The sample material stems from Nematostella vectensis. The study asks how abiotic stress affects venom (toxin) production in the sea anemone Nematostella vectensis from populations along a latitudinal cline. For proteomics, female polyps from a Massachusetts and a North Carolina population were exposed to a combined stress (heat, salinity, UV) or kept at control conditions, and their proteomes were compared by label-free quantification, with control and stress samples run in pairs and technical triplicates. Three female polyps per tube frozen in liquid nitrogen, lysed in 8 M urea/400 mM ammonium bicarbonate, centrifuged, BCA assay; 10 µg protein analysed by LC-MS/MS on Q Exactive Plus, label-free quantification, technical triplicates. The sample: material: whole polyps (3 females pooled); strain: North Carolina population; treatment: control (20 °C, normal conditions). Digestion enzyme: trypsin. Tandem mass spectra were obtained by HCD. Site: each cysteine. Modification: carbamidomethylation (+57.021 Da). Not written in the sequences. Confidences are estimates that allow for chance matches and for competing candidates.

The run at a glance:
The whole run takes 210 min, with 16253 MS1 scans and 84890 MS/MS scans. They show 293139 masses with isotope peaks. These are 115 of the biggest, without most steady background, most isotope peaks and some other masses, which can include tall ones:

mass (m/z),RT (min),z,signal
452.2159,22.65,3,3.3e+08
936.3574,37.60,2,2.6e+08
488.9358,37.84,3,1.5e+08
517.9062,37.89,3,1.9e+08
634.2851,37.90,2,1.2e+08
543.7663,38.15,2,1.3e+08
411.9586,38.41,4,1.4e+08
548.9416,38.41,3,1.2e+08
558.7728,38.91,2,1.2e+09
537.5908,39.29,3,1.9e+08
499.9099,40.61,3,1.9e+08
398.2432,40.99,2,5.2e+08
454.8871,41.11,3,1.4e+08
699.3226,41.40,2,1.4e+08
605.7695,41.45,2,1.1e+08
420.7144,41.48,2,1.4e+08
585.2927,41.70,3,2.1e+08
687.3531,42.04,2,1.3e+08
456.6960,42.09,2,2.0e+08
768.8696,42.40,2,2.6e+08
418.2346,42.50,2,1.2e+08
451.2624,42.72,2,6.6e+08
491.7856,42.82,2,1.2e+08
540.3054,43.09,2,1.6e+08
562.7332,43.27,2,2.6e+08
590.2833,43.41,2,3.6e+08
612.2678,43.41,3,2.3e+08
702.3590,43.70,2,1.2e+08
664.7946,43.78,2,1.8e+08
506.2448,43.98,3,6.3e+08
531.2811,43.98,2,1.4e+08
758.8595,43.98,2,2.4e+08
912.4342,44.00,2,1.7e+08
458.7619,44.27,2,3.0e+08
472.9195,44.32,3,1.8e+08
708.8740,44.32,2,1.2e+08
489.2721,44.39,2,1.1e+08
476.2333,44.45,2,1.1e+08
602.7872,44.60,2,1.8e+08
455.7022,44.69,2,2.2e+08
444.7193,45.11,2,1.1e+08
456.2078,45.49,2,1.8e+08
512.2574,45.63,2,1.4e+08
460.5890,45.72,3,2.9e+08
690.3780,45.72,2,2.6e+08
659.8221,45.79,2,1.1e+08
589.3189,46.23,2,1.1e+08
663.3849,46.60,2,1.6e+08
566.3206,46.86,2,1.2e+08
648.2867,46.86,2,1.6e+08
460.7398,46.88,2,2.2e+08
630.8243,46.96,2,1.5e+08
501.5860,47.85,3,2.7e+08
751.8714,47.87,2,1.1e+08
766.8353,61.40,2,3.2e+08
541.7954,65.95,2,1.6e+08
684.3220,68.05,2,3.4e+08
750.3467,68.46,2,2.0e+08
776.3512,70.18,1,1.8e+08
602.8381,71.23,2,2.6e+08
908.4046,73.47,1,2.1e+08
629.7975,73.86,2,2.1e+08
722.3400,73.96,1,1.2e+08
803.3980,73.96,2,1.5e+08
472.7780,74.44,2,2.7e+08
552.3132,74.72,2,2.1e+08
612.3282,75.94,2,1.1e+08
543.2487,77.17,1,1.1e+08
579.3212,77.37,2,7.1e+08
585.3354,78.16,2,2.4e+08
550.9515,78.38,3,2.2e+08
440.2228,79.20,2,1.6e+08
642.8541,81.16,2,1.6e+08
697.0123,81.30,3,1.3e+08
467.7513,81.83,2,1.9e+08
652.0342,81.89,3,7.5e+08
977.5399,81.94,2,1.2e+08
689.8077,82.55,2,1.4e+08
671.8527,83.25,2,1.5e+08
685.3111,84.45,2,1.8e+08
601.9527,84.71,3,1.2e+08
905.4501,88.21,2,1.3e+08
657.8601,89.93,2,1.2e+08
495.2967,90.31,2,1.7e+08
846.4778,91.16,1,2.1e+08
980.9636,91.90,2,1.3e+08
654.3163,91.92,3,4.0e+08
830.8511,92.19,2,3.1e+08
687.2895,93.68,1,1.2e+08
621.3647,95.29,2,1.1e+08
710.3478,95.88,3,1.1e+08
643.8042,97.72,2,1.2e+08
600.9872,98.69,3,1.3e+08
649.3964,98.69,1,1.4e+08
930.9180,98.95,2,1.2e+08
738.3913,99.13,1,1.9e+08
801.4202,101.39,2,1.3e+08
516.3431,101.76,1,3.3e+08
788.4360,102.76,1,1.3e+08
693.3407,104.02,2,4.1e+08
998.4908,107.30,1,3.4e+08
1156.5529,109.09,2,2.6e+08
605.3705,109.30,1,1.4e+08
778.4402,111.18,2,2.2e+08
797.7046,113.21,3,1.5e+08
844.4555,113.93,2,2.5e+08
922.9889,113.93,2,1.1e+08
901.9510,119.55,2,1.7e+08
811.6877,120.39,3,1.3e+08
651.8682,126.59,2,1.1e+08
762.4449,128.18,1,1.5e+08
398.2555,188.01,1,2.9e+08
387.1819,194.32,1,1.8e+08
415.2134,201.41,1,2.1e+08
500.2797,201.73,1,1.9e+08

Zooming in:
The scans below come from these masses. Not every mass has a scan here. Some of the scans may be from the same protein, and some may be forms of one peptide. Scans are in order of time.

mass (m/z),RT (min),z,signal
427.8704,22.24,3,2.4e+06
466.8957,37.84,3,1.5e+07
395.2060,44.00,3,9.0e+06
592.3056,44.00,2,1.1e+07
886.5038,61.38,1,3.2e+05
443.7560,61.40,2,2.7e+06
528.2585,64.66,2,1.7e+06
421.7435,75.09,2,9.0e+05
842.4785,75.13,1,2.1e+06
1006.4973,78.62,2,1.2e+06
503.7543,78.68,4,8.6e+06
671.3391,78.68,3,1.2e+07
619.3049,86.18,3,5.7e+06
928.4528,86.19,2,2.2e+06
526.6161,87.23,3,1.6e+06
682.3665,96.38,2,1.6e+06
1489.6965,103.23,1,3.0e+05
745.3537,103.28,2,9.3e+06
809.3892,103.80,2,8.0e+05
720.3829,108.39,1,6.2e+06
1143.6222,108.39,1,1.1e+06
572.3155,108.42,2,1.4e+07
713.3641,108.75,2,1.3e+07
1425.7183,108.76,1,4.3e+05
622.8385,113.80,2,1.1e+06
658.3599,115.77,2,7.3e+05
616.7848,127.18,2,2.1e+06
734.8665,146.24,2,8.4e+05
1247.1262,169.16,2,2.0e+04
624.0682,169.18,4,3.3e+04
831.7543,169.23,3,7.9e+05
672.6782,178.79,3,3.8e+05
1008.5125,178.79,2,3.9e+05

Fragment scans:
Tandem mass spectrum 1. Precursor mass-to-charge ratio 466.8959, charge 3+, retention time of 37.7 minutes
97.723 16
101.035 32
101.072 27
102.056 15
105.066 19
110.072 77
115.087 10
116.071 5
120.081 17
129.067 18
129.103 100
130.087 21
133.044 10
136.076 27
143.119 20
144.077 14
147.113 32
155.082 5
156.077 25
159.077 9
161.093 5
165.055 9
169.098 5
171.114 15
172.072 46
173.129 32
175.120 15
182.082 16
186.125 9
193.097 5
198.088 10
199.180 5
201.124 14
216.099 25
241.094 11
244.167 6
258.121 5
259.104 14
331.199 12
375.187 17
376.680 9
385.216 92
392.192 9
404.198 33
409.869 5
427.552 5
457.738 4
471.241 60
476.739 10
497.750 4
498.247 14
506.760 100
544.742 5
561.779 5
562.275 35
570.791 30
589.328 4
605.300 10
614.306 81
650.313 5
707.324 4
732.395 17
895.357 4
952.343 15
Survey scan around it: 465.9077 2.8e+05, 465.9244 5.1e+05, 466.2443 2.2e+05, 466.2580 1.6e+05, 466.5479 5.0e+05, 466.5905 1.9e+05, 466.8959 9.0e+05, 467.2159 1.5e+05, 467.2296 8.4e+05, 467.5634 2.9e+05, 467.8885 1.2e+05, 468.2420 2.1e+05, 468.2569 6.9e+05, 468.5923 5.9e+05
Annotated peaks:
- b1, 101.035
- Imm-Q, 101.072
- Imm-H, 110.072
- Imm-F, 120.081
- int(AG), 129.067
- a2, 144.077
- int(AS), 159.077
- b2, 172.072
- y1, 175.120
- int(SQ-H2O), 198.088
- int(SQ), 216.099
- b3-H2O, 241.094
- b3, 259.104
- y6++, 385.216
- y8++, 471.241
- y9-H2O++, 497.750
- y9-NH3++, 498.247
- y9++, 506.760
- y10-H2O++, 561.779
- y10-NH3++, 562.275
- y10++, 570.791
- y11-H2O++, 605.300
- y11++, 614.306
Likeliest peptide: [Carbamyl]-GASQAGDHFGRPR
Posterior probability: 0.80
Protein: Transgelin (NEMVEDRAFT_v1g161196, A7RPC0), if the peptide is right

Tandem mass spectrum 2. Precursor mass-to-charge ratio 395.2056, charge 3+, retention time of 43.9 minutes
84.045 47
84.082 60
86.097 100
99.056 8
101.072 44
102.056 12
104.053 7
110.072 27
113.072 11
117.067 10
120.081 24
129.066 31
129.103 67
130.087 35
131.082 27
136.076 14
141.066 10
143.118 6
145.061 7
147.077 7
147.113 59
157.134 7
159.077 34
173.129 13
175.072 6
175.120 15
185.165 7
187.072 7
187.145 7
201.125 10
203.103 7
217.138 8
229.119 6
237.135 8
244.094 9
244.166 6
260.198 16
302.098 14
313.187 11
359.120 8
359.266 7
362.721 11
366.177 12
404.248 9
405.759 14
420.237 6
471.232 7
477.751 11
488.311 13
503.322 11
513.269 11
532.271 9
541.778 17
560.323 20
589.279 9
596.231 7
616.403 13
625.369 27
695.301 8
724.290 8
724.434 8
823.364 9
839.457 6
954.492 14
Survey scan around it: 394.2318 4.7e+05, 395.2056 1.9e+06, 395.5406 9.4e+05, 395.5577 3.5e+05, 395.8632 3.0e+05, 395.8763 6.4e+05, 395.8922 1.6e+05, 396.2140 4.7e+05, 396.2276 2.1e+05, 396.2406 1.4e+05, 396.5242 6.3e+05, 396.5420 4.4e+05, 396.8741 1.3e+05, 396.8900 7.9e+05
Annotated peaks:
- Imm-E-H2O, 84.045
- Imm-K-NH3, 84.082
- Imm-L/I, 86.097
- int(GA-CO), 101.072
- Imm-E, 102.056
- Imm-H, 110.072
- int(GA), 129.066
- y1-H2O, 129.103
- y1-NH3, 130.087
- a2, 131.082
- b2-H2O, 141.066
- y1, 147.113
- b2, 159.077
- int(AD), 187.072
- int(EV-CO), 201.125
- int(EV), 229.119
- int(VH), 237.135
- int(GAD), 244.094
- y2, 260.198
- int(ADD), 302.098
- y5++, 313.187
- int(GADD), 359.120
- y3, 359.266
- y6++, 362.721
- int(VHE), 366.177
- y7++, 420.237
- y8++, 477.751
- y4, 488.311
- y9++, 513.269
- y10++, 541.778
- y5, 625.369
- y6, 724.434
- y7, 839.457
- y8, 954.492
Likeliest peptide: TGADDVHEVLK
Posterior probability: 0.99
Protein: Transgelin (NEMVEDRAFT_v1g161196, A7RPC0)

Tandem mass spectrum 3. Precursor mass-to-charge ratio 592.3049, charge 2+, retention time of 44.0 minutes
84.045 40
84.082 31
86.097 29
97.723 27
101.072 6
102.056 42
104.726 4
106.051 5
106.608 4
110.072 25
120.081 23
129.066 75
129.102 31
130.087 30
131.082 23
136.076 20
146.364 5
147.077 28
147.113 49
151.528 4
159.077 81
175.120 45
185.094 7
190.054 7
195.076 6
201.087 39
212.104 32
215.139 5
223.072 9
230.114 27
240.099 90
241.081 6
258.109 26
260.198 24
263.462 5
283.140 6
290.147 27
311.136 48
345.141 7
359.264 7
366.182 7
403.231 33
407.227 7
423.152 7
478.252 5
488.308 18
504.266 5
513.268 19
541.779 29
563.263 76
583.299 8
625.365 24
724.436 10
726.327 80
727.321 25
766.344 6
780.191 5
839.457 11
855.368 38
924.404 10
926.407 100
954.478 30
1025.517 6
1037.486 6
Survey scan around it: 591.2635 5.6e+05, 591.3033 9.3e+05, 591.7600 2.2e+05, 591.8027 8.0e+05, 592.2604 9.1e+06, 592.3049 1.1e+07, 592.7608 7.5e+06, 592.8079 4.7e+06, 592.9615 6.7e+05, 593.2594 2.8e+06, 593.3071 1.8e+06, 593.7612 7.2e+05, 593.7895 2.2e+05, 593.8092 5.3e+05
The same neutral mass as scan 2, at another charge and at about the same time. The peaks in common include that scan's y3, y4, y5, y6, y7, y8, y9++ and y10++.
Annotated peaks:
- Imm-E-H2O, 84.045
- Imm-K-NH3, 84.082
- Imm-L/I, 86.097
- Imm-E, 102.056
- Imm-H, 110.072
- y1-H2O, 129.102
- y1-NH3, 130.087
- a2, 131.082
- y1, 147.113
- b2, 159.077
- b3-H2O, 212.104
- b3, 230.114
- y2, 260.198
- b4, 345.141
- y3, 359.264
- y4, 488.308
- y9-H2O++, 504.266
- y9++, 513.268
- y10++, 541.779
- precursor-H2O++, 583.299
- y5, 625.365
- y6, 724.436
- y7, 839.457
- b9, 924.404
- y8, 954.478
- y9, 1025.517
- b10, 1037.486
Likeliest peptide: TGADDVHEVLK
Posterior probability: 0.99
Protein: Transgelin (NEMVEDRAFT_v1g161196, A7RPC0)

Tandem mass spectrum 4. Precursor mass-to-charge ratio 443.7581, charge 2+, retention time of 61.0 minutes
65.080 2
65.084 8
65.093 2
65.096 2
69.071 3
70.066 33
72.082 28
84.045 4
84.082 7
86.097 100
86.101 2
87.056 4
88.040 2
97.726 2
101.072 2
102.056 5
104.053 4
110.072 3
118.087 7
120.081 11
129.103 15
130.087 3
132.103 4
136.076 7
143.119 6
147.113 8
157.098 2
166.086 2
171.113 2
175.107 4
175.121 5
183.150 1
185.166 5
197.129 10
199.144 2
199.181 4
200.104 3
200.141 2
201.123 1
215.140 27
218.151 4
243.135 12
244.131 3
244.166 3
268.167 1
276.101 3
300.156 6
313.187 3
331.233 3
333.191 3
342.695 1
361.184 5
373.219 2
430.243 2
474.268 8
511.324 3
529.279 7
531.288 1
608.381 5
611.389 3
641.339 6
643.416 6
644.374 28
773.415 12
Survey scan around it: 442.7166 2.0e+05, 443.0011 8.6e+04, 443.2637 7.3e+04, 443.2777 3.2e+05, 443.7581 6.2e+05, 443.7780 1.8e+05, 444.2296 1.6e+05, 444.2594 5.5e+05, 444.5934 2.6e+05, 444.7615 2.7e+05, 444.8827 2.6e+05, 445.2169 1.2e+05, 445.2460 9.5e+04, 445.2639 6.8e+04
Annotated peaks:
- Imm-E-H2O, 84.045
- Imm-L/I, 86.097
- Imm-E, 102.056
- int(GI-CO), 143.119
- int(GI), 171.113
- y1, 175.121
- a2, 215.140
- b2, 243.135
- b3, 300.156
- y3, 361.184
- y4, 474.268
- y6, 644.374
- y7, 773.415
Likeliest peptide: IEGILGER
Posterior probability: 0.99
Protein: Transgelin (NEMVEDRAFT_v1g161196, A7RPC0)

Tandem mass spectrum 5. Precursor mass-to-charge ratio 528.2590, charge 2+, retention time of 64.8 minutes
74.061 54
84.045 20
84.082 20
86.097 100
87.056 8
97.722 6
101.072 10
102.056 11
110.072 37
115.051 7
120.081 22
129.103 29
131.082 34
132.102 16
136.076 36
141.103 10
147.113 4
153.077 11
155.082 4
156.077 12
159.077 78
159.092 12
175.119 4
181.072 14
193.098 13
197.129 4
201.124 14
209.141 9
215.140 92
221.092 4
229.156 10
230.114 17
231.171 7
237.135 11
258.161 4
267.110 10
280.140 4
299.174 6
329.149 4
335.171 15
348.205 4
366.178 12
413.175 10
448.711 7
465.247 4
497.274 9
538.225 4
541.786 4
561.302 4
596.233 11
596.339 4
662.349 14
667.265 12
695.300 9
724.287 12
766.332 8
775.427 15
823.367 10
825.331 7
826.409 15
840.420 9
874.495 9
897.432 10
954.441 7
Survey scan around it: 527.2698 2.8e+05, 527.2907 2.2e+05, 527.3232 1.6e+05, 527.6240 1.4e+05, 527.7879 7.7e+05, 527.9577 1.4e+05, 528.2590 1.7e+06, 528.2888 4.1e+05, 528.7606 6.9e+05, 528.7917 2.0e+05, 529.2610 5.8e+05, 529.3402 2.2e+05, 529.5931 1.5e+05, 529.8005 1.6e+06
Compared with scan 2, the neutral mass is about 128.09 Da lighter. The peaks in common include scan 2's b2. Shifted by that mass: scan 2's y2 to 132.102 (y1 here), y3 to 231.171 (y2 here), y5 to 497.274 (y4 here), y6 to 596.339 (y5 here), y8 to 826.409 (y7 here).
Annotated peaks:
- a1, 74.061
- Imm-E-H2O, 84.045
- Imm-L/I, 86.097
- Imm-E, 102.056
- Imm-H, 110.072
- a2, 131.082
- y1, 132.102
- b2, 159.077
- int(VH-CO), 209.141
- b3, 230.114
- y2, 231.171
- int(VH), 237.135
- int(HE), 267.110
- int(VHE), 366.178
- b8++, 413.175
- int(VHEV), 465.247
- y4, 497.274
- y5, 596.339
- b8, 825.331
- y7, 826.409
- y8, 897.432
Likeliest peptide: TGADDVHEVL
Posterior probability: 0.99
Protein: Transgelin (NEMVEDRAFT_v1g161196, A7RPC0)

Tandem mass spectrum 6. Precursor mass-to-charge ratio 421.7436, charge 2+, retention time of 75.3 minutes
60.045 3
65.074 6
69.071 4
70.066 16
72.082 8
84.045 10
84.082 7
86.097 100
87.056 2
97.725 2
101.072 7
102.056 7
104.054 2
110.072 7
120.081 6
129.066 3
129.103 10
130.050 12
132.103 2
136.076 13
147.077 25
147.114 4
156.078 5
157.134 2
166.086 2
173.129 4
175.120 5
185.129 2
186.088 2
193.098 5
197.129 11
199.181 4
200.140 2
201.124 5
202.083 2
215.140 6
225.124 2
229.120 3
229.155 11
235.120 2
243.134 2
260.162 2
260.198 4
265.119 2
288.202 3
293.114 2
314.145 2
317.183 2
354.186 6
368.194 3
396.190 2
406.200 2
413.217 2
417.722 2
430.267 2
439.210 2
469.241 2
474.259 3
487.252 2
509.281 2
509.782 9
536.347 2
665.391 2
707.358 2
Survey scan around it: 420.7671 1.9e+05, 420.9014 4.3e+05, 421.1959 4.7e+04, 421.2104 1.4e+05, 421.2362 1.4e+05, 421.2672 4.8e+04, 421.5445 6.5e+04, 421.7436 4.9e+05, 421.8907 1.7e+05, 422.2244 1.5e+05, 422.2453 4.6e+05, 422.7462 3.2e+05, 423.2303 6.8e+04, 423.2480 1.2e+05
Annotated peaks:
- Imm-V, 72.082
- Imm-Q-NH3, 84.045
- Imm-L/I, 86.097
- a2, 101.072
- b2, 129.066
- y1-NH3, 130.050
- y1, 147.077
- int(GQ), 186.088
- y2-NH3, 243.134
- y2, 260.162
- b4, 314.145
- y3, 317.183
- b5-NH3, 396.190
- b5, 413.217
- y4, 430.267
Likeliest peptide: AGQGVIGLQ
Posterior probability: 0.99
Protein: Transgelin (NEMVEDRAFT_v1g161196, A7RPC0)

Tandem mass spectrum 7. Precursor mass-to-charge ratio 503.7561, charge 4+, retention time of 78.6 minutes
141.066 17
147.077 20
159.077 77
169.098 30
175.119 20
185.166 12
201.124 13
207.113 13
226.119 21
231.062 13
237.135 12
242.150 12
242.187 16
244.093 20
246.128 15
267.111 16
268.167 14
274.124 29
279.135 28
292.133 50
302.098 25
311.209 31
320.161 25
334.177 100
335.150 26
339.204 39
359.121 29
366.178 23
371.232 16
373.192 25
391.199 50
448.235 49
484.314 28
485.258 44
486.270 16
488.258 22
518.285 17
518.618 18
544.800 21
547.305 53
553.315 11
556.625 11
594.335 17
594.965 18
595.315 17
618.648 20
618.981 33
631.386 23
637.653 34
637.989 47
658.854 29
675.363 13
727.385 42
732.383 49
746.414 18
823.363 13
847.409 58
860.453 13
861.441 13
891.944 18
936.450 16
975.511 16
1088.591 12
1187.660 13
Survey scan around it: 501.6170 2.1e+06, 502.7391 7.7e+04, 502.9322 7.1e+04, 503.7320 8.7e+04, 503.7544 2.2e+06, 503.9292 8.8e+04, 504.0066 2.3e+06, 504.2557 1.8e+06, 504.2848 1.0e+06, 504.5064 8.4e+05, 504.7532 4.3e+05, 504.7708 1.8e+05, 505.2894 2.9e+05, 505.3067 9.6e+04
Relative to scan 3, this peptide measures about 828.40 Da heavier. Shared peaks include scan 3's b2. Shifted by that mass: scan 3's y1 to 975.511 (y8 here), y2 to 1088.591 (y9 here), y3 to 1187.660 (y10 here).
Annotated peaks:
- b2-H2O, 141.066
- b2, 159.077
- y1, 175.119
- int(DD), 231.062
- int(VH), 237.135
- int(LK), 242.187
- int(GAD), 244.093
- int(LC-CO), 246.128
- int(HE), 267.111
- int(LC), 274.124
- int(ADD), 302.098
- y2, 335.150
- int(GADD), 359.121
- int(VHE), 366.178
- int(VLC), 373.192
- y3, 448.235
- y12+++, 485.258
- y8++, 488.258
- y13+++, 518.285
- y13+++ M+1, 518.618
- y9++, 544.800
- y4, 547.305
- y14+++, 556.625
- y10++, 594.335
- y15+++, 594.965
- y16+++, 618.648
- y16+++ M+1, 618.981
- y17+++, 637.653
- y17+++ M+1, 637.989
- y11++, 658.854
- y5, 675.363
- y12++, 727.385
- y6, 732.383
- y7, 847.409
- y15++, 891.944
- y8, 975.511
- y9, 1088.591
- y10, 1187.660
Likeliest peptide: TGADDVHEVLKDGQVLCR
Posterior probability: 0.99
Protein: Transgelin (NEMVEDRAFT_v1g161196, A7RPC0)

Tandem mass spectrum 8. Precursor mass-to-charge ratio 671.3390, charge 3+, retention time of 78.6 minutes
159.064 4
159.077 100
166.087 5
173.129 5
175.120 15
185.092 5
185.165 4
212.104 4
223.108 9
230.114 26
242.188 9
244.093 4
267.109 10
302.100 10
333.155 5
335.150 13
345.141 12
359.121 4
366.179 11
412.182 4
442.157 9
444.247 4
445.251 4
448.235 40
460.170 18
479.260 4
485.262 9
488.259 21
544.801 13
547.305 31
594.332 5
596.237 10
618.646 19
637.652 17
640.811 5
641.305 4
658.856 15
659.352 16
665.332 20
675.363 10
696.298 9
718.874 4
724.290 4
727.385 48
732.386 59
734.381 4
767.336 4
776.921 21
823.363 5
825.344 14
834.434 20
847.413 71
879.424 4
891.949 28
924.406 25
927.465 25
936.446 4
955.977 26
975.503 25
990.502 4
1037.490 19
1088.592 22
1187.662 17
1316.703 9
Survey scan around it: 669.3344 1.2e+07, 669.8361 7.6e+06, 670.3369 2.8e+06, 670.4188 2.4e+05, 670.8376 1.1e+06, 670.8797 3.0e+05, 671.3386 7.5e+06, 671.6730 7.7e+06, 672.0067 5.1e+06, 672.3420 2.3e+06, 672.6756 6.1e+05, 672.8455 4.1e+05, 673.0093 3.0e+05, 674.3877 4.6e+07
Same neutral mass as scan 7, at another charge and at about the same time. Shared peaks include scan 7's y9++, y10, y10++, y11++, y12++, y15++, y16+++ and y17+++.
Annotated peaks:
- b2, 159.077
- y1, 175.120
- b3-H2O, 212.104
- b3, 230.114
- int(LK), 242.188
- int(GAD), 244.093
- int(HE), 267.109
- int(ADD), 302.100
- y2, 335.150
- b4, 345.141
- int(GADD), 359.121
- int(VHE), 366.179
- b5-H2O, 442.157
- y3, 448.235
- b5, 460.170
- int(HEVL), 479.260
- y8++, 488.259
- y9++, 544.801
- y4, 547.305
- y10++, 594.332
- y16+++, 618.646
- y17+++, 637.652
- b12++, 640.811
- y11++, 658.856
- y11++ M+1, 659.352
- precursor-H2O+++, 665.332
- y5, 675.363
- b7, 696.298
- y12-NH3++, 718.874
- y12++, 727.385
- y6, 732.386
- y13++, 776.921
- b8, 825.344
- y14++, 834.434
- y7, 847.413
- y15++, 891.949
- b9, 924.406
- y16++, 927.465
- y17++, 955.977
- y8, 975.503
- b10, 1037.490
- y9, 1088.592
- y10, 1187.662
- y11, 1316.703
Likeliest peptide: TGADDVHEVLKDGQVLCR
Posterior probability: 0.99
Protein: Transgelin (NEMVEDRAFT_v1g161196, A7RPC0)

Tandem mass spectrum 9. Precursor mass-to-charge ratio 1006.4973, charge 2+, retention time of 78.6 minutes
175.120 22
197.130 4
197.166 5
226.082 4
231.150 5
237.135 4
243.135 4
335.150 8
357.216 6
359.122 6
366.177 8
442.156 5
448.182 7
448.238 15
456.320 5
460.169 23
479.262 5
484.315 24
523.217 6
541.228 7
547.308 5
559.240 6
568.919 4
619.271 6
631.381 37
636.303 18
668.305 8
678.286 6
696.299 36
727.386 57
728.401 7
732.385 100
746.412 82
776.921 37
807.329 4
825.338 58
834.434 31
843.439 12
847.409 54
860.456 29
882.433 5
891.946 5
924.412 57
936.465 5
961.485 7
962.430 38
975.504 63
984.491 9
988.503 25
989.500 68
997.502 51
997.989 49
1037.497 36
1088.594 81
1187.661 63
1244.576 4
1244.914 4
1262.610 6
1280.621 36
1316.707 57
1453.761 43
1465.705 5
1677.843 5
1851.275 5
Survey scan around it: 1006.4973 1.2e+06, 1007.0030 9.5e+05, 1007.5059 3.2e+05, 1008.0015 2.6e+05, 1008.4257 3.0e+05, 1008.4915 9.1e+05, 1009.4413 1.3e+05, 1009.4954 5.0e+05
Same neutral mass as scan 8, at another charge and at about the same time. The peaks in common include scan 8's y8, y9, y10, y11, y12++, y13++, y14++ and y15++.
Annotated peaks:
- y1, 175.120
- int(VH), 237.135
- y2, 335.150
- int(LKD), 357.216
- int(GADD), 359.122
- int(VHE), 366.177
- b5-H2O, 442.156
- y3, 448.238
- b5, 460.169
- int(HEVL), 479.262
- b6-H2O, 541.228
- y4, 547.308
- b6, 559.240
- a7, 668.305
- b7-H2O, 678.286
- b7, 696.299
- y12++, 727.386
- y6, 732.385
- y13++, 776.921
- b8-H2O, 807.329
- b8, 825.338
- y14++, 834.434
- y7, 847.409
- y15++, 891.946
- b9, 924.412
- y8, 975.504
- precursor-H2O++, 997.502
- precursor-NH3++, 997.989
- b10, 1037.497
- y9, 1088.594
- y10, 1187.661
- b12-H2O, 1262.610
- b12, 1280.621
- y11, 1316.707
- y12, 1453.761
- b14, 1465.705
- b16, 1677.843
Likeliest peptide: TGADDVHEVLKDGQVLCR
Posterior probability: 0.90
Protein: Transgelin (NEMVEDRAFT_v1g161196, A7RPC0)

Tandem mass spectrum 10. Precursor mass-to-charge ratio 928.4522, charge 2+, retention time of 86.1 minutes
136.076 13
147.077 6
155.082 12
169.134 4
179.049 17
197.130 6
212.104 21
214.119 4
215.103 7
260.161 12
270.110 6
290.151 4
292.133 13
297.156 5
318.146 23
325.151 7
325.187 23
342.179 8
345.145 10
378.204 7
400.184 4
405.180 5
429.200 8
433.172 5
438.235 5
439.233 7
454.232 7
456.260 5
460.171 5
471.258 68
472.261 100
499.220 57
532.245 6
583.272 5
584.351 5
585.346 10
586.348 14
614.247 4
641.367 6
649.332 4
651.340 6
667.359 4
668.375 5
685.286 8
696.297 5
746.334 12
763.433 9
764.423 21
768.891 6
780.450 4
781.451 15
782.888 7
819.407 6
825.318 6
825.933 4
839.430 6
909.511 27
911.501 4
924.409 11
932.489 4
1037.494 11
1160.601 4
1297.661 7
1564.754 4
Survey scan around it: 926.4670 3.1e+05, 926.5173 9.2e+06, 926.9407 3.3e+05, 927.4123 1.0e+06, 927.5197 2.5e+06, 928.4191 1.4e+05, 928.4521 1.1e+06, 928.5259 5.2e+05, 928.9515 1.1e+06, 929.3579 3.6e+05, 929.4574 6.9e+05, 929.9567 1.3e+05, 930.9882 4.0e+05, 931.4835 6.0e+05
Compared with scan 9, this peptide measures about 156.09 Da lighter. Recurring here: that scan's b5, b7, b9 and b10. Moved by the same mass, divided by the ion's charge: that scan's y8 to 819.407 (y7 here), y9 to 932.489 (y8 here), y11 to 1160.601 (y10 here), y12 to 1297.661 (y11 here), y12++ to 649.332 (y11++ here).
Annotated peaks:
- y1, 179.049
- b3-H2O, 212.104
- y2, 292.133
- b4, 345.145
- b5, 460.171
- y11++, 649.332
- b7, 696.297
- b15++, 782.888
- y7, 819.407
- b16++, 839.430
- b9, 924.409
- y8, 932.489
- b10, 1037.494
- y10, 1160.601
- y11, 1297.661
- b15, 1564.754
Likeliest peptide: TGADDVHEVLKDGQVLC
Posterior probability: 0.99
Protein: Transgelin (NEMVEDRAFT_v1g161196, A7RPC0)

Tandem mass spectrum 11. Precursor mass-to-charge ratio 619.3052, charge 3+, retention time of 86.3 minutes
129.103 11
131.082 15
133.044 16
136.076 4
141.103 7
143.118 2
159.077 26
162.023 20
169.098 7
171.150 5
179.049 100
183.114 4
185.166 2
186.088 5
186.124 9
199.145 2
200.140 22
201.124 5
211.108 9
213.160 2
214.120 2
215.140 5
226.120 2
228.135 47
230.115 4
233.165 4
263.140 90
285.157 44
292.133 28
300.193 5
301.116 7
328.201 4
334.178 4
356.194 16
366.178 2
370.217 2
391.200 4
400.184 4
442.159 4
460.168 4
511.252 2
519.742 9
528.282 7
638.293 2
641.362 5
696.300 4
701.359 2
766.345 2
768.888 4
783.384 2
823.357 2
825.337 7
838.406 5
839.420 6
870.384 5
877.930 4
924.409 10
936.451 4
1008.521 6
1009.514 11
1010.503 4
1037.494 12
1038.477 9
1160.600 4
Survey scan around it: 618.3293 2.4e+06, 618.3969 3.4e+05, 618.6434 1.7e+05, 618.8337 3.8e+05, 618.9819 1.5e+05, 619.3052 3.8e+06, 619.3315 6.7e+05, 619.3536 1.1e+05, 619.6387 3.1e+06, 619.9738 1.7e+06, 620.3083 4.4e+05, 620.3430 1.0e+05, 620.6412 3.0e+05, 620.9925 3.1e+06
The same neutral mass as scan 10, at another charge and at about the same time. Recurring here: scan 10's b5, b7, b9, b10, b16++, y1, y2 and y10.
Annotated peaks:
- a2, 131.082
- Imm-C(cam), 133.044
- b2, 159.077
- y1, 179.049
- b3, 230.115
- int(GQV), 285.157
- y2, 292.133
- int(DGQ), 301.116
- int(VHE), 366.178
- y3, 391.200
- int(DGQV), 400.184
- b5-H2O, 442.159
- b5, 460.168
- b7, 696.300
- b8, 825.337
- b16++, 839.420
- y16++, 877.930
- b9, 924.409
- b10, 1037.494
- y10, 1160.600
Likeliest peptide: TGADDVHEVLKDGQVLC
Posterior probability: 0.99
Protein: Transgelin (NEMVEDRAFT_v1g161196, A7RPC0)

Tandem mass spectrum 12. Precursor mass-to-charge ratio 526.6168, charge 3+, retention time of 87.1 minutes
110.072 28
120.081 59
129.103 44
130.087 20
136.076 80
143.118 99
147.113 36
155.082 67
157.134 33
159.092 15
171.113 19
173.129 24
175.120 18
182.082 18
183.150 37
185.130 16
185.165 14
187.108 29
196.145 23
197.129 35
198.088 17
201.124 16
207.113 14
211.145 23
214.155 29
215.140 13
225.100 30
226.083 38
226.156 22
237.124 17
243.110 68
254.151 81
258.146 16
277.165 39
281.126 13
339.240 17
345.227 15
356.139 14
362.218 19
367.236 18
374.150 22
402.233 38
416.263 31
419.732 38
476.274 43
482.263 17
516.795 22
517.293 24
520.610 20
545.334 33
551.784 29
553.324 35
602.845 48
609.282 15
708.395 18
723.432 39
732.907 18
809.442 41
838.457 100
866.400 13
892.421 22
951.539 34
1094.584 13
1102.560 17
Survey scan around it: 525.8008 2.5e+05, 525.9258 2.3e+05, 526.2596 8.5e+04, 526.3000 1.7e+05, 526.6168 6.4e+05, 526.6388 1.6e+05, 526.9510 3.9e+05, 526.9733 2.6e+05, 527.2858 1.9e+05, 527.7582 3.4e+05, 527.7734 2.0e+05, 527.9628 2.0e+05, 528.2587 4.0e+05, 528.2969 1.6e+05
Annotated peaks:
- Imm-H, 110.072
- y1, 175.120
- b2-H2O, 225.100
- b2-NH3, 226.083
- b2, 243.110
- int(PGV), 254.151
- y5++, 277.165
- y3, 345.227
- b3-H2O, 356.139
- y7++, 362.218
- int(PGVI), 367.236
- b3, 374.150
- y12+++, 402.233
- y4, 416.263
- y8++, 419.732
- y9++, 476.274
- int(PGVIN[Deamidated]), 482.263
- y10-NH3++, 517.293
- precursor-H2O+++, 520.610
- y5, 553.324
- y12++, 602.845
- b6-H2O, 609.282
- y7, 723.432
- y8, 838.457
- y9, 951.539
Likeliest peptide: QNMPGVIN[Deamidated]GIHALGR
Posterior probability: 0.99
Protein: Transgelin (NEMVEDRAFT_v1g161196, A7RPC0)

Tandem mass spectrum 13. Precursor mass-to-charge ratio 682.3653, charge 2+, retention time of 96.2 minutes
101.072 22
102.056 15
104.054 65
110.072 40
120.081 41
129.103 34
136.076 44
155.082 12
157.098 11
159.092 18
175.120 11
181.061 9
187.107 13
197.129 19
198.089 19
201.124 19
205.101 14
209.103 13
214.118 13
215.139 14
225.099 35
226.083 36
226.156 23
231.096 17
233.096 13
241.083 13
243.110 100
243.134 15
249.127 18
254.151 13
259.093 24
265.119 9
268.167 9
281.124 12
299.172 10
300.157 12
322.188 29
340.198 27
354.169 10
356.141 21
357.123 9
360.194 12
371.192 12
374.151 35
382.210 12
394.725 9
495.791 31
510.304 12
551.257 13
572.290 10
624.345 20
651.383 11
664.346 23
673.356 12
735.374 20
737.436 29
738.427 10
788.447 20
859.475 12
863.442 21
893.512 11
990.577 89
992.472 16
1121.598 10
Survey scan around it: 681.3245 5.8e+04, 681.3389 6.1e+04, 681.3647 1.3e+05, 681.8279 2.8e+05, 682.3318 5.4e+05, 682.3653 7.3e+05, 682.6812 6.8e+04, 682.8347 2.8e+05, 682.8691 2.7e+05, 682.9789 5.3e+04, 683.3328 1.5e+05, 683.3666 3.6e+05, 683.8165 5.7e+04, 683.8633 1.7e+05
Compared with scan 12, this peptide measures about 214.11 Da lighter. Recurring here: that scan's b2 and b3. Shifted by that mass, divided by the ion's charge: that scan's y8 to 624.345 (y6 here), y9 to 737.436 (y7 here), y12++ to 495.791 (y10++ here).
Annotated peaks:
- a1, 101.072
- Imm-M, 104.054
- Imm-H, 110.072
- int(GV-CO), 129.103
- int(PG), 155.082
- int(GV), 157.098
- int(HA), 209.103
- b2-H2O, 225.099
- b2-NH3, 226.083
- b2, 243.110
- int(PGV), 254.151
- y3-H2O, 322.188
- y3, 340.198
- b3-H2O, 356.141
- b3-NH3, 357.123
- b3, 374.151
- y10++, 495.791
- y5, 510.304
- b11-H2O++, 572.290
- y6, 624.345
- precursor-H2O++, 673.356
- y7, 737.436
- y9, 893.512
- y10, 990.577
- y11, 1121.598
Likeliest peptide: QNMPGVINGIHAL
Posterior probability: 0.99
Protein: Transgelin (NEMVEDRAFT_v1g161196, A7RPC0)

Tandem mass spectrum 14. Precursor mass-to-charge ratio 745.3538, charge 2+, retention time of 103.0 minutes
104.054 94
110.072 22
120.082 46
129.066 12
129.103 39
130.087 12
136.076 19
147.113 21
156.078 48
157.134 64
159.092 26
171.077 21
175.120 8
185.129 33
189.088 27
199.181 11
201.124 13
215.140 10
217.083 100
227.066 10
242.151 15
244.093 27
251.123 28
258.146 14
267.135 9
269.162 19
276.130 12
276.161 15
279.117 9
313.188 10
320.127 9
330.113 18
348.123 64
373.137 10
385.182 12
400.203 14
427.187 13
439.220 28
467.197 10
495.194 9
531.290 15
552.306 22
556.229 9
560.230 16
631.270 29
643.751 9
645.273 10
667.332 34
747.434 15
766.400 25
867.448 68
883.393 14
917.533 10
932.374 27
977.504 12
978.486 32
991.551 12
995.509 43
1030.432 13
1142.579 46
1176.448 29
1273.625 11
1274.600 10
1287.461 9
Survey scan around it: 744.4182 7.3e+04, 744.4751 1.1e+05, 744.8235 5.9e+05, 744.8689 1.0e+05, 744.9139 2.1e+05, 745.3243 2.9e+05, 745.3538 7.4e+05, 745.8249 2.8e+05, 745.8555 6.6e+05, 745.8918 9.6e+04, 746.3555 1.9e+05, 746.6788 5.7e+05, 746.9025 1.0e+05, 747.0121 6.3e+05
Annotated peaks:
- Imm-M, 104.054
- Imm-F, 120.082
- y1-H2O, 129.103
- y1-NH3, 130.087
- Imm-Y, 136.076
- y1, 147.113
- a2, 189.088
- int(TV), 201.124
- b2, 217.083
- int(MF-CO), 251.123
- y2-H2O, 258.146
- int(MF), 279.117
- a3, 320.127
- b3-H2O, 330.113
- b3, 348.123
- y3, 439.220
- a4, 467.197
- b4, 495.194
- y4, 552.306
- y5, 667.332
- y6, 766.400
- y7, 867.448
- y8-H2O, 977.504
- y8-NH3, 978.486
- y8, 995.509
- y9, 1142.579
- y10, 1273.625
Likeliest peptide: TDMFQTVDLYEK
Posterior probability: 0.99
Protein: Transgelin (NEMVEDRAFT_v1g161196, A7RPC0)

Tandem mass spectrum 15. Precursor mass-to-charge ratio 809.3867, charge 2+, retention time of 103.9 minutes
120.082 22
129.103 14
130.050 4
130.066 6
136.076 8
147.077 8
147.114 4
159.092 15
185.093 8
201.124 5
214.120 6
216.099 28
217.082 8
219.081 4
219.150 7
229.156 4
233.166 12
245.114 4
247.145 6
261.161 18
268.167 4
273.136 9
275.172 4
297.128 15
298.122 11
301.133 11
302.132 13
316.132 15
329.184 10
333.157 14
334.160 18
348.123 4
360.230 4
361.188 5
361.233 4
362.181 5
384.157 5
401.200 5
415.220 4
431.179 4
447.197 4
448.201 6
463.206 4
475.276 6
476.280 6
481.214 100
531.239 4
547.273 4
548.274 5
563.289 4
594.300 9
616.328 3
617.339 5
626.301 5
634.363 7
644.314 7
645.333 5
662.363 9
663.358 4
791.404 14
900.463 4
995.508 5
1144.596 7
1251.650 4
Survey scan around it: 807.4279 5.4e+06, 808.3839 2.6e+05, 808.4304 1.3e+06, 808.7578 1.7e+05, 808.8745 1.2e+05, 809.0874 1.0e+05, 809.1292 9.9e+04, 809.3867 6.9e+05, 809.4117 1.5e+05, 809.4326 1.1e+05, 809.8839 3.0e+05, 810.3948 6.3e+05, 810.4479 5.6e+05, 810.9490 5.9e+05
Annotated peaks:
- Imm-F, 120.082
- y1-NH3, 130.050
- Imm-Y, 136.076
- y1, 147.077
- b2, 217.082
- y2, 275.172
- b3, 348.123
- y8, 995.508
Likeliest peptide: TDMFQTVDLYEKQ
Posterior probability: 0.45
Protein: Transgelin (NEMVEDRAFT_v1g161196, A7RPC0), if the peptide is right

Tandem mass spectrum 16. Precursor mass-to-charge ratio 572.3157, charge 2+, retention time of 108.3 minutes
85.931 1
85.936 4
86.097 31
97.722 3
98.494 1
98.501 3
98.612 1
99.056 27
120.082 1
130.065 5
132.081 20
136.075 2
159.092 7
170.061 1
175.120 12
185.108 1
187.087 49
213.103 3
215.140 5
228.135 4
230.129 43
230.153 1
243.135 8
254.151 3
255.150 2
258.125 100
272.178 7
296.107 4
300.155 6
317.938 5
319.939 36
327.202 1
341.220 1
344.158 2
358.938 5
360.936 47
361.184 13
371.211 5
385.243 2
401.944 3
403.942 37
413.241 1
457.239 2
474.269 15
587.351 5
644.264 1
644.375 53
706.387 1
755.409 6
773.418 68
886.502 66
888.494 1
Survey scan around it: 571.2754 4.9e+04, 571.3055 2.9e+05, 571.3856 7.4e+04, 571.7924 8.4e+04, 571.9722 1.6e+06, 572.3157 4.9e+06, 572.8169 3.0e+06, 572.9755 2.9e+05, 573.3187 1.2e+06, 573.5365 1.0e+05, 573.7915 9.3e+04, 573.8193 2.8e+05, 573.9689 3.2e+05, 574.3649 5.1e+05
Against scan 4, this peptide measures about 257.12 Da heavier. Shared peaks include that scan's y1, y3, y4, y6 and y7.
Annotated peaks:
- Imm-L/I, 86.097
- Imm-W, 159.092
- y1, 175.120
- int(IE-CO), 215.140
- a2, 230.129
- int(IE), 243.135
- b2, 258.125
- int(IEG), 300.155
- int(GILG), 341.220
- y3-NH3, 344.158
- y3, 361.184
- b3, 371.211
- int(IEGI), 413.241
- y4-NH3, 457.239
- y4, 474.269
- y5, 587.351
- y6, 644.375
- y7-H2O, 755.409
- y7, 773.418
- y8, 886.502
Likeliest peptide: AWIEGILGER
Posterior probability: 0.99
Protein: Transgelin (NEMVEDRAFT_v1g161196, A7RPC0)

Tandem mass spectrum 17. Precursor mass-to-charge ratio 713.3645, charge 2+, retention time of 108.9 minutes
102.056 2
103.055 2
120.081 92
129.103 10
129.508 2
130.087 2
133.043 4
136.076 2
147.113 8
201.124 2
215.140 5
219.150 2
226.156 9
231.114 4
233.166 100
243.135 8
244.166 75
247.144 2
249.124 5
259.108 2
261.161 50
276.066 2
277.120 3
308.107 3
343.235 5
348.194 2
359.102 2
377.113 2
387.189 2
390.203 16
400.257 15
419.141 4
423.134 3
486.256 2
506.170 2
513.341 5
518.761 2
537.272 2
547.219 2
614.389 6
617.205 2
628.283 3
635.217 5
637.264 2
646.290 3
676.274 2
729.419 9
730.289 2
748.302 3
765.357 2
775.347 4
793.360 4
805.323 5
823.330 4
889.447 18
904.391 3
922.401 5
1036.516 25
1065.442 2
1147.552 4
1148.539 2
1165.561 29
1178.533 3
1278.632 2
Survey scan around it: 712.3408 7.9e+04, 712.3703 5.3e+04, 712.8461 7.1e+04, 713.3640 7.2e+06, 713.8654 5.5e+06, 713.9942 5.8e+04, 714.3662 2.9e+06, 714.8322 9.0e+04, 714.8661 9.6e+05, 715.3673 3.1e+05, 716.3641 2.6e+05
Annotated peaks:
- Imm-E, 102.056
- Imm-F, 120.081
- y1-H2O, 129.103
- y1-NH3, 130.087
- Imm-C(cam), 133.043
- y1, 147.113
- int(TI), 215.140
- y2-H2O, 226.156
- a2, 233.166
- int(LE), 243.135
- y2, 244.166
- int(EF-CO), 249.124
- int(EF-H2O), 259.108
- b2, 261.161
- int(CD), 276.066
- int(EF), 277.120
- int(FC), 308.107
- y3, 343.235
- int(CDT-H2O), 359.102
- int(CDT), 377.113
- int(DTIG), 387.189
- b3, 390.203
- y4, 400.257
- int(FCD), 423.134
- y5, 513.341
- y9++, 518.761
- b4, 537.272
- y6, 614.389
- y7, 729.419
- y8, 889.447
- y9, 1036.516
- y10-H2O, 1147.552
- y10-NH3, 1148.539
- y10, 1165.561
Likeliest peptide: FLEFCDTIGVPK
Posterior probability: 0.99
Protein: Transgelin (NEMVEDRAFT_v1g161196, A7RPC0)

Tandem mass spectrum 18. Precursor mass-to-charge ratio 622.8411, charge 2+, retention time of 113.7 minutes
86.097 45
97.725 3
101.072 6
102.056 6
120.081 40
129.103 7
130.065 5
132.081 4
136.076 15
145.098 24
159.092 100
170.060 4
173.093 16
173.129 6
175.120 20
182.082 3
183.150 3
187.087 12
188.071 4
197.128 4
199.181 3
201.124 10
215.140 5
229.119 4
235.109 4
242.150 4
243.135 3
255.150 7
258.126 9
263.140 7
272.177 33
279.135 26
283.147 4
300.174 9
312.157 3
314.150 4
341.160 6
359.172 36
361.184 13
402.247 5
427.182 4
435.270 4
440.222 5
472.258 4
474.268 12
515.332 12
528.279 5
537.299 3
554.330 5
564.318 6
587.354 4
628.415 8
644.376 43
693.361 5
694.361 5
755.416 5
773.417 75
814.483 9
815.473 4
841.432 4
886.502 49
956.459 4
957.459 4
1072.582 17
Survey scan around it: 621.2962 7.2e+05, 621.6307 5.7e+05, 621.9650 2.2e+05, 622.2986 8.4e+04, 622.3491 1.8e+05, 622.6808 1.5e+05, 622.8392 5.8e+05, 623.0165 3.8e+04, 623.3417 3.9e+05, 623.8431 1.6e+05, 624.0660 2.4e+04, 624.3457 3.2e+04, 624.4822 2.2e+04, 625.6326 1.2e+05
Compared with scan 16, the neutral mass is about 101.05 Da heavier. Shared peaks include scan 16's y1, y3, y4, y5, y6, y7 and y8. Shifted by that mass: that scan's b2 to 359.172 (b3 here), b3 to 472.258 (b4 here).
Annotated peaks:
- Imm-L/I, 86.097
- Imm-E, 102.056
- a2, 145.098
- Imm-W, 159.092
- b2, 173.093
- y1, 175.120
- int(IE-CO), 215.140
- int(IE), 243.135
- int(AW), 258.126
- int(WI-CO), 272.177
- int(WI), 300.174
- b3-H2O, 341.160
- b3, 359.172
- y3, 361.184
- b4, 472.258
- y4, 474.268
- y9-NH3++, 528.279
- y5, 587.354
- y6, 644.376
- y7, 773.417
- y8, 886.502
- y9, 1072.582
Likeliest peptide: TAWIEGILGER
Posterior probability: 0.99
Protein: Transgelin (NEMVEDRAFT_v1g161196, A7RPC0)

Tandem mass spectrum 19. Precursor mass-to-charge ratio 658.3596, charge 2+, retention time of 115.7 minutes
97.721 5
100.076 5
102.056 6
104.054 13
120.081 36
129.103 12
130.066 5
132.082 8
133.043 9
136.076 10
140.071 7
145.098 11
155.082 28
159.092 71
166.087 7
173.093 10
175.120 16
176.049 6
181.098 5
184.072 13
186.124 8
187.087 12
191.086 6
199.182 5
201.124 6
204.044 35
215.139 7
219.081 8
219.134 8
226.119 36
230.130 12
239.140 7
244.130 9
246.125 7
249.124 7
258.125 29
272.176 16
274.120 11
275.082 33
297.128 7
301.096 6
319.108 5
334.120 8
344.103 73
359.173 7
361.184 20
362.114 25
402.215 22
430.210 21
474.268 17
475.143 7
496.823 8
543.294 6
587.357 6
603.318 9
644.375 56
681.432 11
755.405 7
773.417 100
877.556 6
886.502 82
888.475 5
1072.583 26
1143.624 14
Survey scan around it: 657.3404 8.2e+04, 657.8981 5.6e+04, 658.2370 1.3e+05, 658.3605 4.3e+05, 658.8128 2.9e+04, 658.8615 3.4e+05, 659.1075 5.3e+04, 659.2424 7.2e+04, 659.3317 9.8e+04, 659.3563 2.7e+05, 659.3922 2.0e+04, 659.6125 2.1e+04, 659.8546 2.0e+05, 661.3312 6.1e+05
Compared with scan 18, the neutral mass is about 71.04 Da heavier. The peaks in common include scan 18's y1, y3, y4, y5, y6, y7, y8 and y9. Moved by the same mass: that scan's b2 to 244.130 (b3 here), b3 to 430.210 (b4 here), b4 to 543.294 (b5 here).
Annotated peaks:
- Imm-E, 102.056
- a2, 145.098
- b2-H2O, 155.082
- Imm-W, 159.092
- b2, 173.093
- y1, 175.120
- b3-H2O, 226.119
- int(AW-CO), 230.130
- b3, 244.130
- int(AW), 258.125
- int(TAW), 359.173
- y3, 361.184
- a4, 402.215
- b4, 430.210
- y4, 474.268
- b5, 543.294
- y5, 587.357
- y6, 644.375
- y7-H2O, 755.405
- y7, 773.417
- y8, 886.502
- y9, 1072.583
- y10, 1143.624
Likeliest peptide: ATAWIEGILGER
Posterior probability: 0.99
Protein: Transgelin (NEMVEDRAFT_v1g161196, A7RPC0)

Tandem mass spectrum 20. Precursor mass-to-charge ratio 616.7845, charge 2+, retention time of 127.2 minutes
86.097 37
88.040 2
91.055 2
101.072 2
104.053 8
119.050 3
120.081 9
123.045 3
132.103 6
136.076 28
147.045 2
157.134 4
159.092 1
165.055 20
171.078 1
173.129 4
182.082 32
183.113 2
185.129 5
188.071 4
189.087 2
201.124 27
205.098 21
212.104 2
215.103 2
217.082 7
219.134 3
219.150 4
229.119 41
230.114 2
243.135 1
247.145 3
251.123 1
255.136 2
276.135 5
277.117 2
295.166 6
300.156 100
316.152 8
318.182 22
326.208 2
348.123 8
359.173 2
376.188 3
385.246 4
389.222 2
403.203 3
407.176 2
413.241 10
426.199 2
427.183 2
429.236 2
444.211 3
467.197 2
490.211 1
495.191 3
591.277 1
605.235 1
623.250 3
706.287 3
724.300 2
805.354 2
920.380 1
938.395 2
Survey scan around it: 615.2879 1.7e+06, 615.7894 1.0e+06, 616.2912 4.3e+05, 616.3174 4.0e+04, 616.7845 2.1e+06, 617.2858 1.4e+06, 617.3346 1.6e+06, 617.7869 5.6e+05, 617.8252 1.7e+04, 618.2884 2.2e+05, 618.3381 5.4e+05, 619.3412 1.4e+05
Against scan 14, this peptide measures about 257.14 Da lighter. Shared peaks include that scan's b2, b3 and b4. Moved by the same mass: that scan's y3 to 182.082 (y1 here), y4 to 295.166 (y2 here).
Annotated peaks:
- Imm-L/I, 86.097
- Imm-D, 88.040
- Imm-Q, 101.072
- Imm-M, 104.053
- Imm-F, 120.081
- Imm-Y, 136.076
- y1, 182.082
- a2, 189.087
- b2, 217.082
- y2, 295.166
- int(TVD), 316.152
- b3, 348.123
- int(MFQ), 407.176
- int(TVDL), 429.236
- int(QTVD), 444.211
- a4, 467.197
- b4, 495.191
- b5-H2O, 605.235
- b5, 623.250
- b6-H2O, 706.287
- b6, 724.300
- b7-H2O, 805.354
- b8-H2O, 920.380
- b8, 938.395
Likeliest peptide: TDMFQTVDLY
Posterior probability: 0.99
Protein: Transgelin (NEMVEDRAFT_v1g161196, A7RPC0)

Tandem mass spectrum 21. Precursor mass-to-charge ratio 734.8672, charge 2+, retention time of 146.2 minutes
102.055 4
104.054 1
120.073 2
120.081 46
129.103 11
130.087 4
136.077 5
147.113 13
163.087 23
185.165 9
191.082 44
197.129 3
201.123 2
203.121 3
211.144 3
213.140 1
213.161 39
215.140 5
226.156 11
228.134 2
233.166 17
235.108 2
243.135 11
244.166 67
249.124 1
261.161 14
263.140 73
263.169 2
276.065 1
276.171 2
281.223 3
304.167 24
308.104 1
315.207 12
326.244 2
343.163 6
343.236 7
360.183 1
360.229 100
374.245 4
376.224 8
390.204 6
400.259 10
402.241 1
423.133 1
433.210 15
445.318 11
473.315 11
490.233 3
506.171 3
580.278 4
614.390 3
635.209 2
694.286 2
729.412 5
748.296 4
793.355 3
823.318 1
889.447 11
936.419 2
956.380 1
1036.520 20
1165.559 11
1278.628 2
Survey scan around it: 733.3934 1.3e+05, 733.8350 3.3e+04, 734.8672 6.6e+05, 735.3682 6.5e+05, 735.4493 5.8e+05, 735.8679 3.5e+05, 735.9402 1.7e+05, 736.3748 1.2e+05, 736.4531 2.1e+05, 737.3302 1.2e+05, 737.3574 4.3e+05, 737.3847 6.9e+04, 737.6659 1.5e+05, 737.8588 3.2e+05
Compared with scan 17, the neutral mass is about 43.01 Da heavier. Recurring here: scan 17's y2, y3, y4, y6, y7, y8, y9 and y10. Moved by the same mass: scan 17's b2 to 304.167, b3 to 433.210, b4 to 580.278.
Annotated peaks:
- Imm-E, 102.055
- Imm-F, 120.081
- y1-H2O, 129.103
- y1-NH3, 130.087
- y1, 147.113
- a1, 163.087
- b1, 191.082
- int(VP), 197.129
- int(TI), 215.140
- y2-H2O, 226.156
- int(LE), 243.135
- y2, 244.166
- int(CD), 276.065
- a2, 276.171
- b2, 304.167
- y3, 343.236
- int(LEF), 390.204
- y4, 400.259
- int(FCD), 423.133
- b3, 433.210
- b4, 580.278
- y6, 614.390
- y7, 729.412
- y8, 889.447
- b7, 956.380
- y9, 1036.520
- y10, 1165.559
Likeliest peptide: [Carbamyl]-FLEFCDTIGVPK
Posterior probability: 0.90
Protein: Transgelin (NEMVEDRAFT_v1g161196, A7RPC0)

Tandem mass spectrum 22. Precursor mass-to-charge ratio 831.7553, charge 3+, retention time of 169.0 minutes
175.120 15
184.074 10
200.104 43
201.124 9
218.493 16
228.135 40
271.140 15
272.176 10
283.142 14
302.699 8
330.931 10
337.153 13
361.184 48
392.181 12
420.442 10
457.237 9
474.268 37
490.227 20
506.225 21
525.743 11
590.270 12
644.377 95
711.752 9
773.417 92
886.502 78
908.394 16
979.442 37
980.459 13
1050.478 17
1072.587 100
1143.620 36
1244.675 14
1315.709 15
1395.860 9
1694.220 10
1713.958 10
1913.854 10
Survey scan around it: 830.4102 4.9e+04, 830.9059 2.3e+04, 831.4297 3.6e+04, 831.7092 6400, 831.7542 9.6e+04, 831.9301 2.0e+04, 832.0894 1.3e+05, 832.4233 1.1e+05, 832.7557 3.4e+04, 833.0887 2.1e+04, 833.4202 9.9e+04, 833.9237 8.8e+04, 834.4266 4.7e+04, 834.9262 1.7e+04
Against scan 19, this peptide measures about 1177.54 Da heavier. Recurring here: that scan's y1, y3, y4, y6, y7, y8, y9 and y10.
Annotated peaks:
- y1, 175.120
- int(AQ), 200.104
- int(AAQ), 271.140
- y3, 361.184
- y4-NH3, 457.237
- y4, 474.268
- b9++, 490.227
- b10++, 525.743
- y6, 644.377
- y7, 773.417
- y8, 886.502
- b8, 908.394
- b9, 979.442
- b10, 1050.478
- y9, 1072.587
- y10, 1143.620
- y11, 1244.675
- y12, 1315.709
Likeliest peptide: DAKYDSDLAAQATAWIEGILGER
Posterior probability: 0.99
Protein: Transgelin (NEMVEDRAFT_v1g161196, A7RPC0)

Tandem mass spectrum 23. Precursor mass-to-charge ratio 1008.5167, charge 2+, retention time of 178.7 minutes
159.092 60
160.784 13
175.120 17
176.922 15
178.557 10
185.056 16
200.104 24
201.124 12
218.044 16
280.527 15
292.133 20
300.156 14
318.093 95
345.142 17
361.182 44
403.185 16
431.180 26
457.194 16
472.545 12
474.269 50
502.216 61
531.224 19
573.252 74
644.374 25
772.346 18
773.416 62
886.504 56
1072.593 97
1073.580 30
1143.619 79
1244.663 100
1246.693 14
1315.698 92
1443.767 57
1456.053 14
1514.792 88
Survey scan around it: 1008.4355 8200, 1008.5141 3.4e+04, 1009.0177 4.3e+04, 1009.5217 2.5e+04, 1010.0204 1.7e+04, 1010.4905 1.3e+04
Relative to scan 22, the neutral mass is about 477.23 Da lighter. Shared peaks include scan 22's y4, y6, y7, y8, y9, y10, y11 and y12. Moved by the same mass: scan 22's b9 to 502.216 (b5 here), b10 to 573.252 (b6 here).
Annotated peaks:
- Imm-W, 159.092
- y1, 175.120
- b2-H2O, 185.056
- int(AQ), 200.104
- int(DLA), 300.156
- b3, 318.093
- y3, 361.182
- a4, 403.185
- b4, 431.180
- y4, 474.269
- b5, 502.216
- b6, 573.252
- y6, 644.374
- b8, 772.346
- y7, 773.416
- y8, 886.504
- y9, 1072.593
- y10, 1143.619
- y11, 1244.663
- y12, 1315.698
- y13, 1443.767
- y14, 1514.792
Likeliest peptide: DSDLAAQATAWIEGILGER
Posterior probability: 0.99
Protein: Transgelin (NEMVEDRAFT_v1g161196, A7RPC0)

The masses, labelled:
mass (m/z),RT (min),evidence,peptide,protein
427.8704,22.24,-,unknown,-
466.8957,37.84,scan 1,[Carbamyl]-GASQAGDHFGRPR (uncertain),"Transgelin (A7RPC0), if the peptide is right"
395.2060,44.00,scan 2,TGADDVHEVLK,Transgelin (A7RPC0)
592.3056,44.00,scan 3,TGADDVHEVLK,Transgelin (A7RPC0)
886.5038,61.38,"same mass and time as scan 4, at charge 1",IEGILGER,Transgelin (A7RPC0)
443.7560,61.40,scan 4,IEGILGER,Transgelin (A7RPC0)
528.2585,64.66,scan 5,TGADDVHEVL,Transgelin (A7RPC0)
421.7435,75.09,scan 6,AGQGVIGLQ,Transgelin (A7RPC0)
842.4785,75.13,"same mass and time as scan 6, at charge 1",AGQGVIGLQ,Transgelin (A7RPC0)
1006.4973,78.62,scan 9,TGADDVHEVLKDGQVLCR,Transgelin (A7RPC0)
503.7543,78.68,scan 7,TGADDVHEVLKDGQVLCR,Transgelin (A7RPC0)
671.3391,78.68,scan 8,TGADDVHEVLKDGQVLCR,Transgelin (A7RPC0)
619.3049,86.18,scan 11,TGADDVHEVLKDGQVLC,Transgelin (A7RPC0)
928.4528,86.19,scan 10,TGADDVHEVLKDGQVLC,Transgelin (A7RPC0)
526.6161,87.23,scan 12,QNMPGVIN[Deamidated]GIHALGR,Transgelin (A7RPC0)
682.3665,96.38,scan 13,QNMPGVINGIHAL,Transgelin (A7RPC0)
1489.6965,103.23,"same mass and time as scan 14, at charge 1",TDMFQTVDLYEK,Transgelin (A7RPC0)
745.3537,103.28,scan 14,TDMFQTVDLYEK,Transgelin (A7RPC0)
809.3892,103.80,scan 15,TDMFQTVDLYEKQ (only a guess),"Transgelin (A7RPC0), if the peptide is right"
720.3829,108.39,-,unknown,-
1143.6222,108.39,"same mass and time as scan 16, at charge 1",AWIEGILGER,Transgelin (A7RPC0)
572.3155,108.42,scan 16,AWIEGILGER,Transgelin (A7RPC0)
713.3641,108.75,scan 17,FLEFCDTIGVPK,Transgelin (A7RPC0)
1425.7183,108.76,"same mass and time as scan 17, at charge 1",FLEFCDTIGVPK,Transgelin (A7RPC0)
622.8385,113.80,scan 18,TAWIEGILGER,Transgelin (A7RPC0)
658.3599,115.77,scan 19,ATAWIEGILGER,Transgelin (A7RPC0)
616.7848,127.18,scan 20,TDMFQTVDLY,Transgelin (A7RPC0)
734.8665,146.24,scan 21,[Carbamyl]-FLEFCDTIGVPK,Transgelin (A7RPC0)
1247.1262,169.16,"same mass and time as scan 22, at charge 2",DAKYDSDLAAQATAWIEGILGER,Transgelin (A7RPC0)
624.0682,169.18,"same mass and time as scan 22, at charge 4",DAKYDSDLAAQATAWIEGILGER,Transgelin (A7RPC0)
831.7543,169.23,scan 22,DAKYDSDLAAQATAWIEGILGER,Transgelin (A7RPC0)
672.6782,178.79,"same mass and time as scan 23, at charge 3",DSDLAAQATAWIEGILGER,Transgelin (A7RPC0)
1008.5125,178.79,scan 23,DSDLAAQATAWIEGILGER,Transgelin (A7RPC0)

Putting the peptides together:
- Scans 2, 3, 4, 5, 6, 7, 8, 9, 10, 11, 12, 13, 14, 16, 17, 18, 19, 20, 21, 22 and 23: 16 peptides of Transgelin (NEMVEDRAFT_v1g161196, A7RPC0). These scans cover residues 19-41, 47-64, 91-129 and 160-168 of its 195 residues. Scans 1 and 15 may belong here too.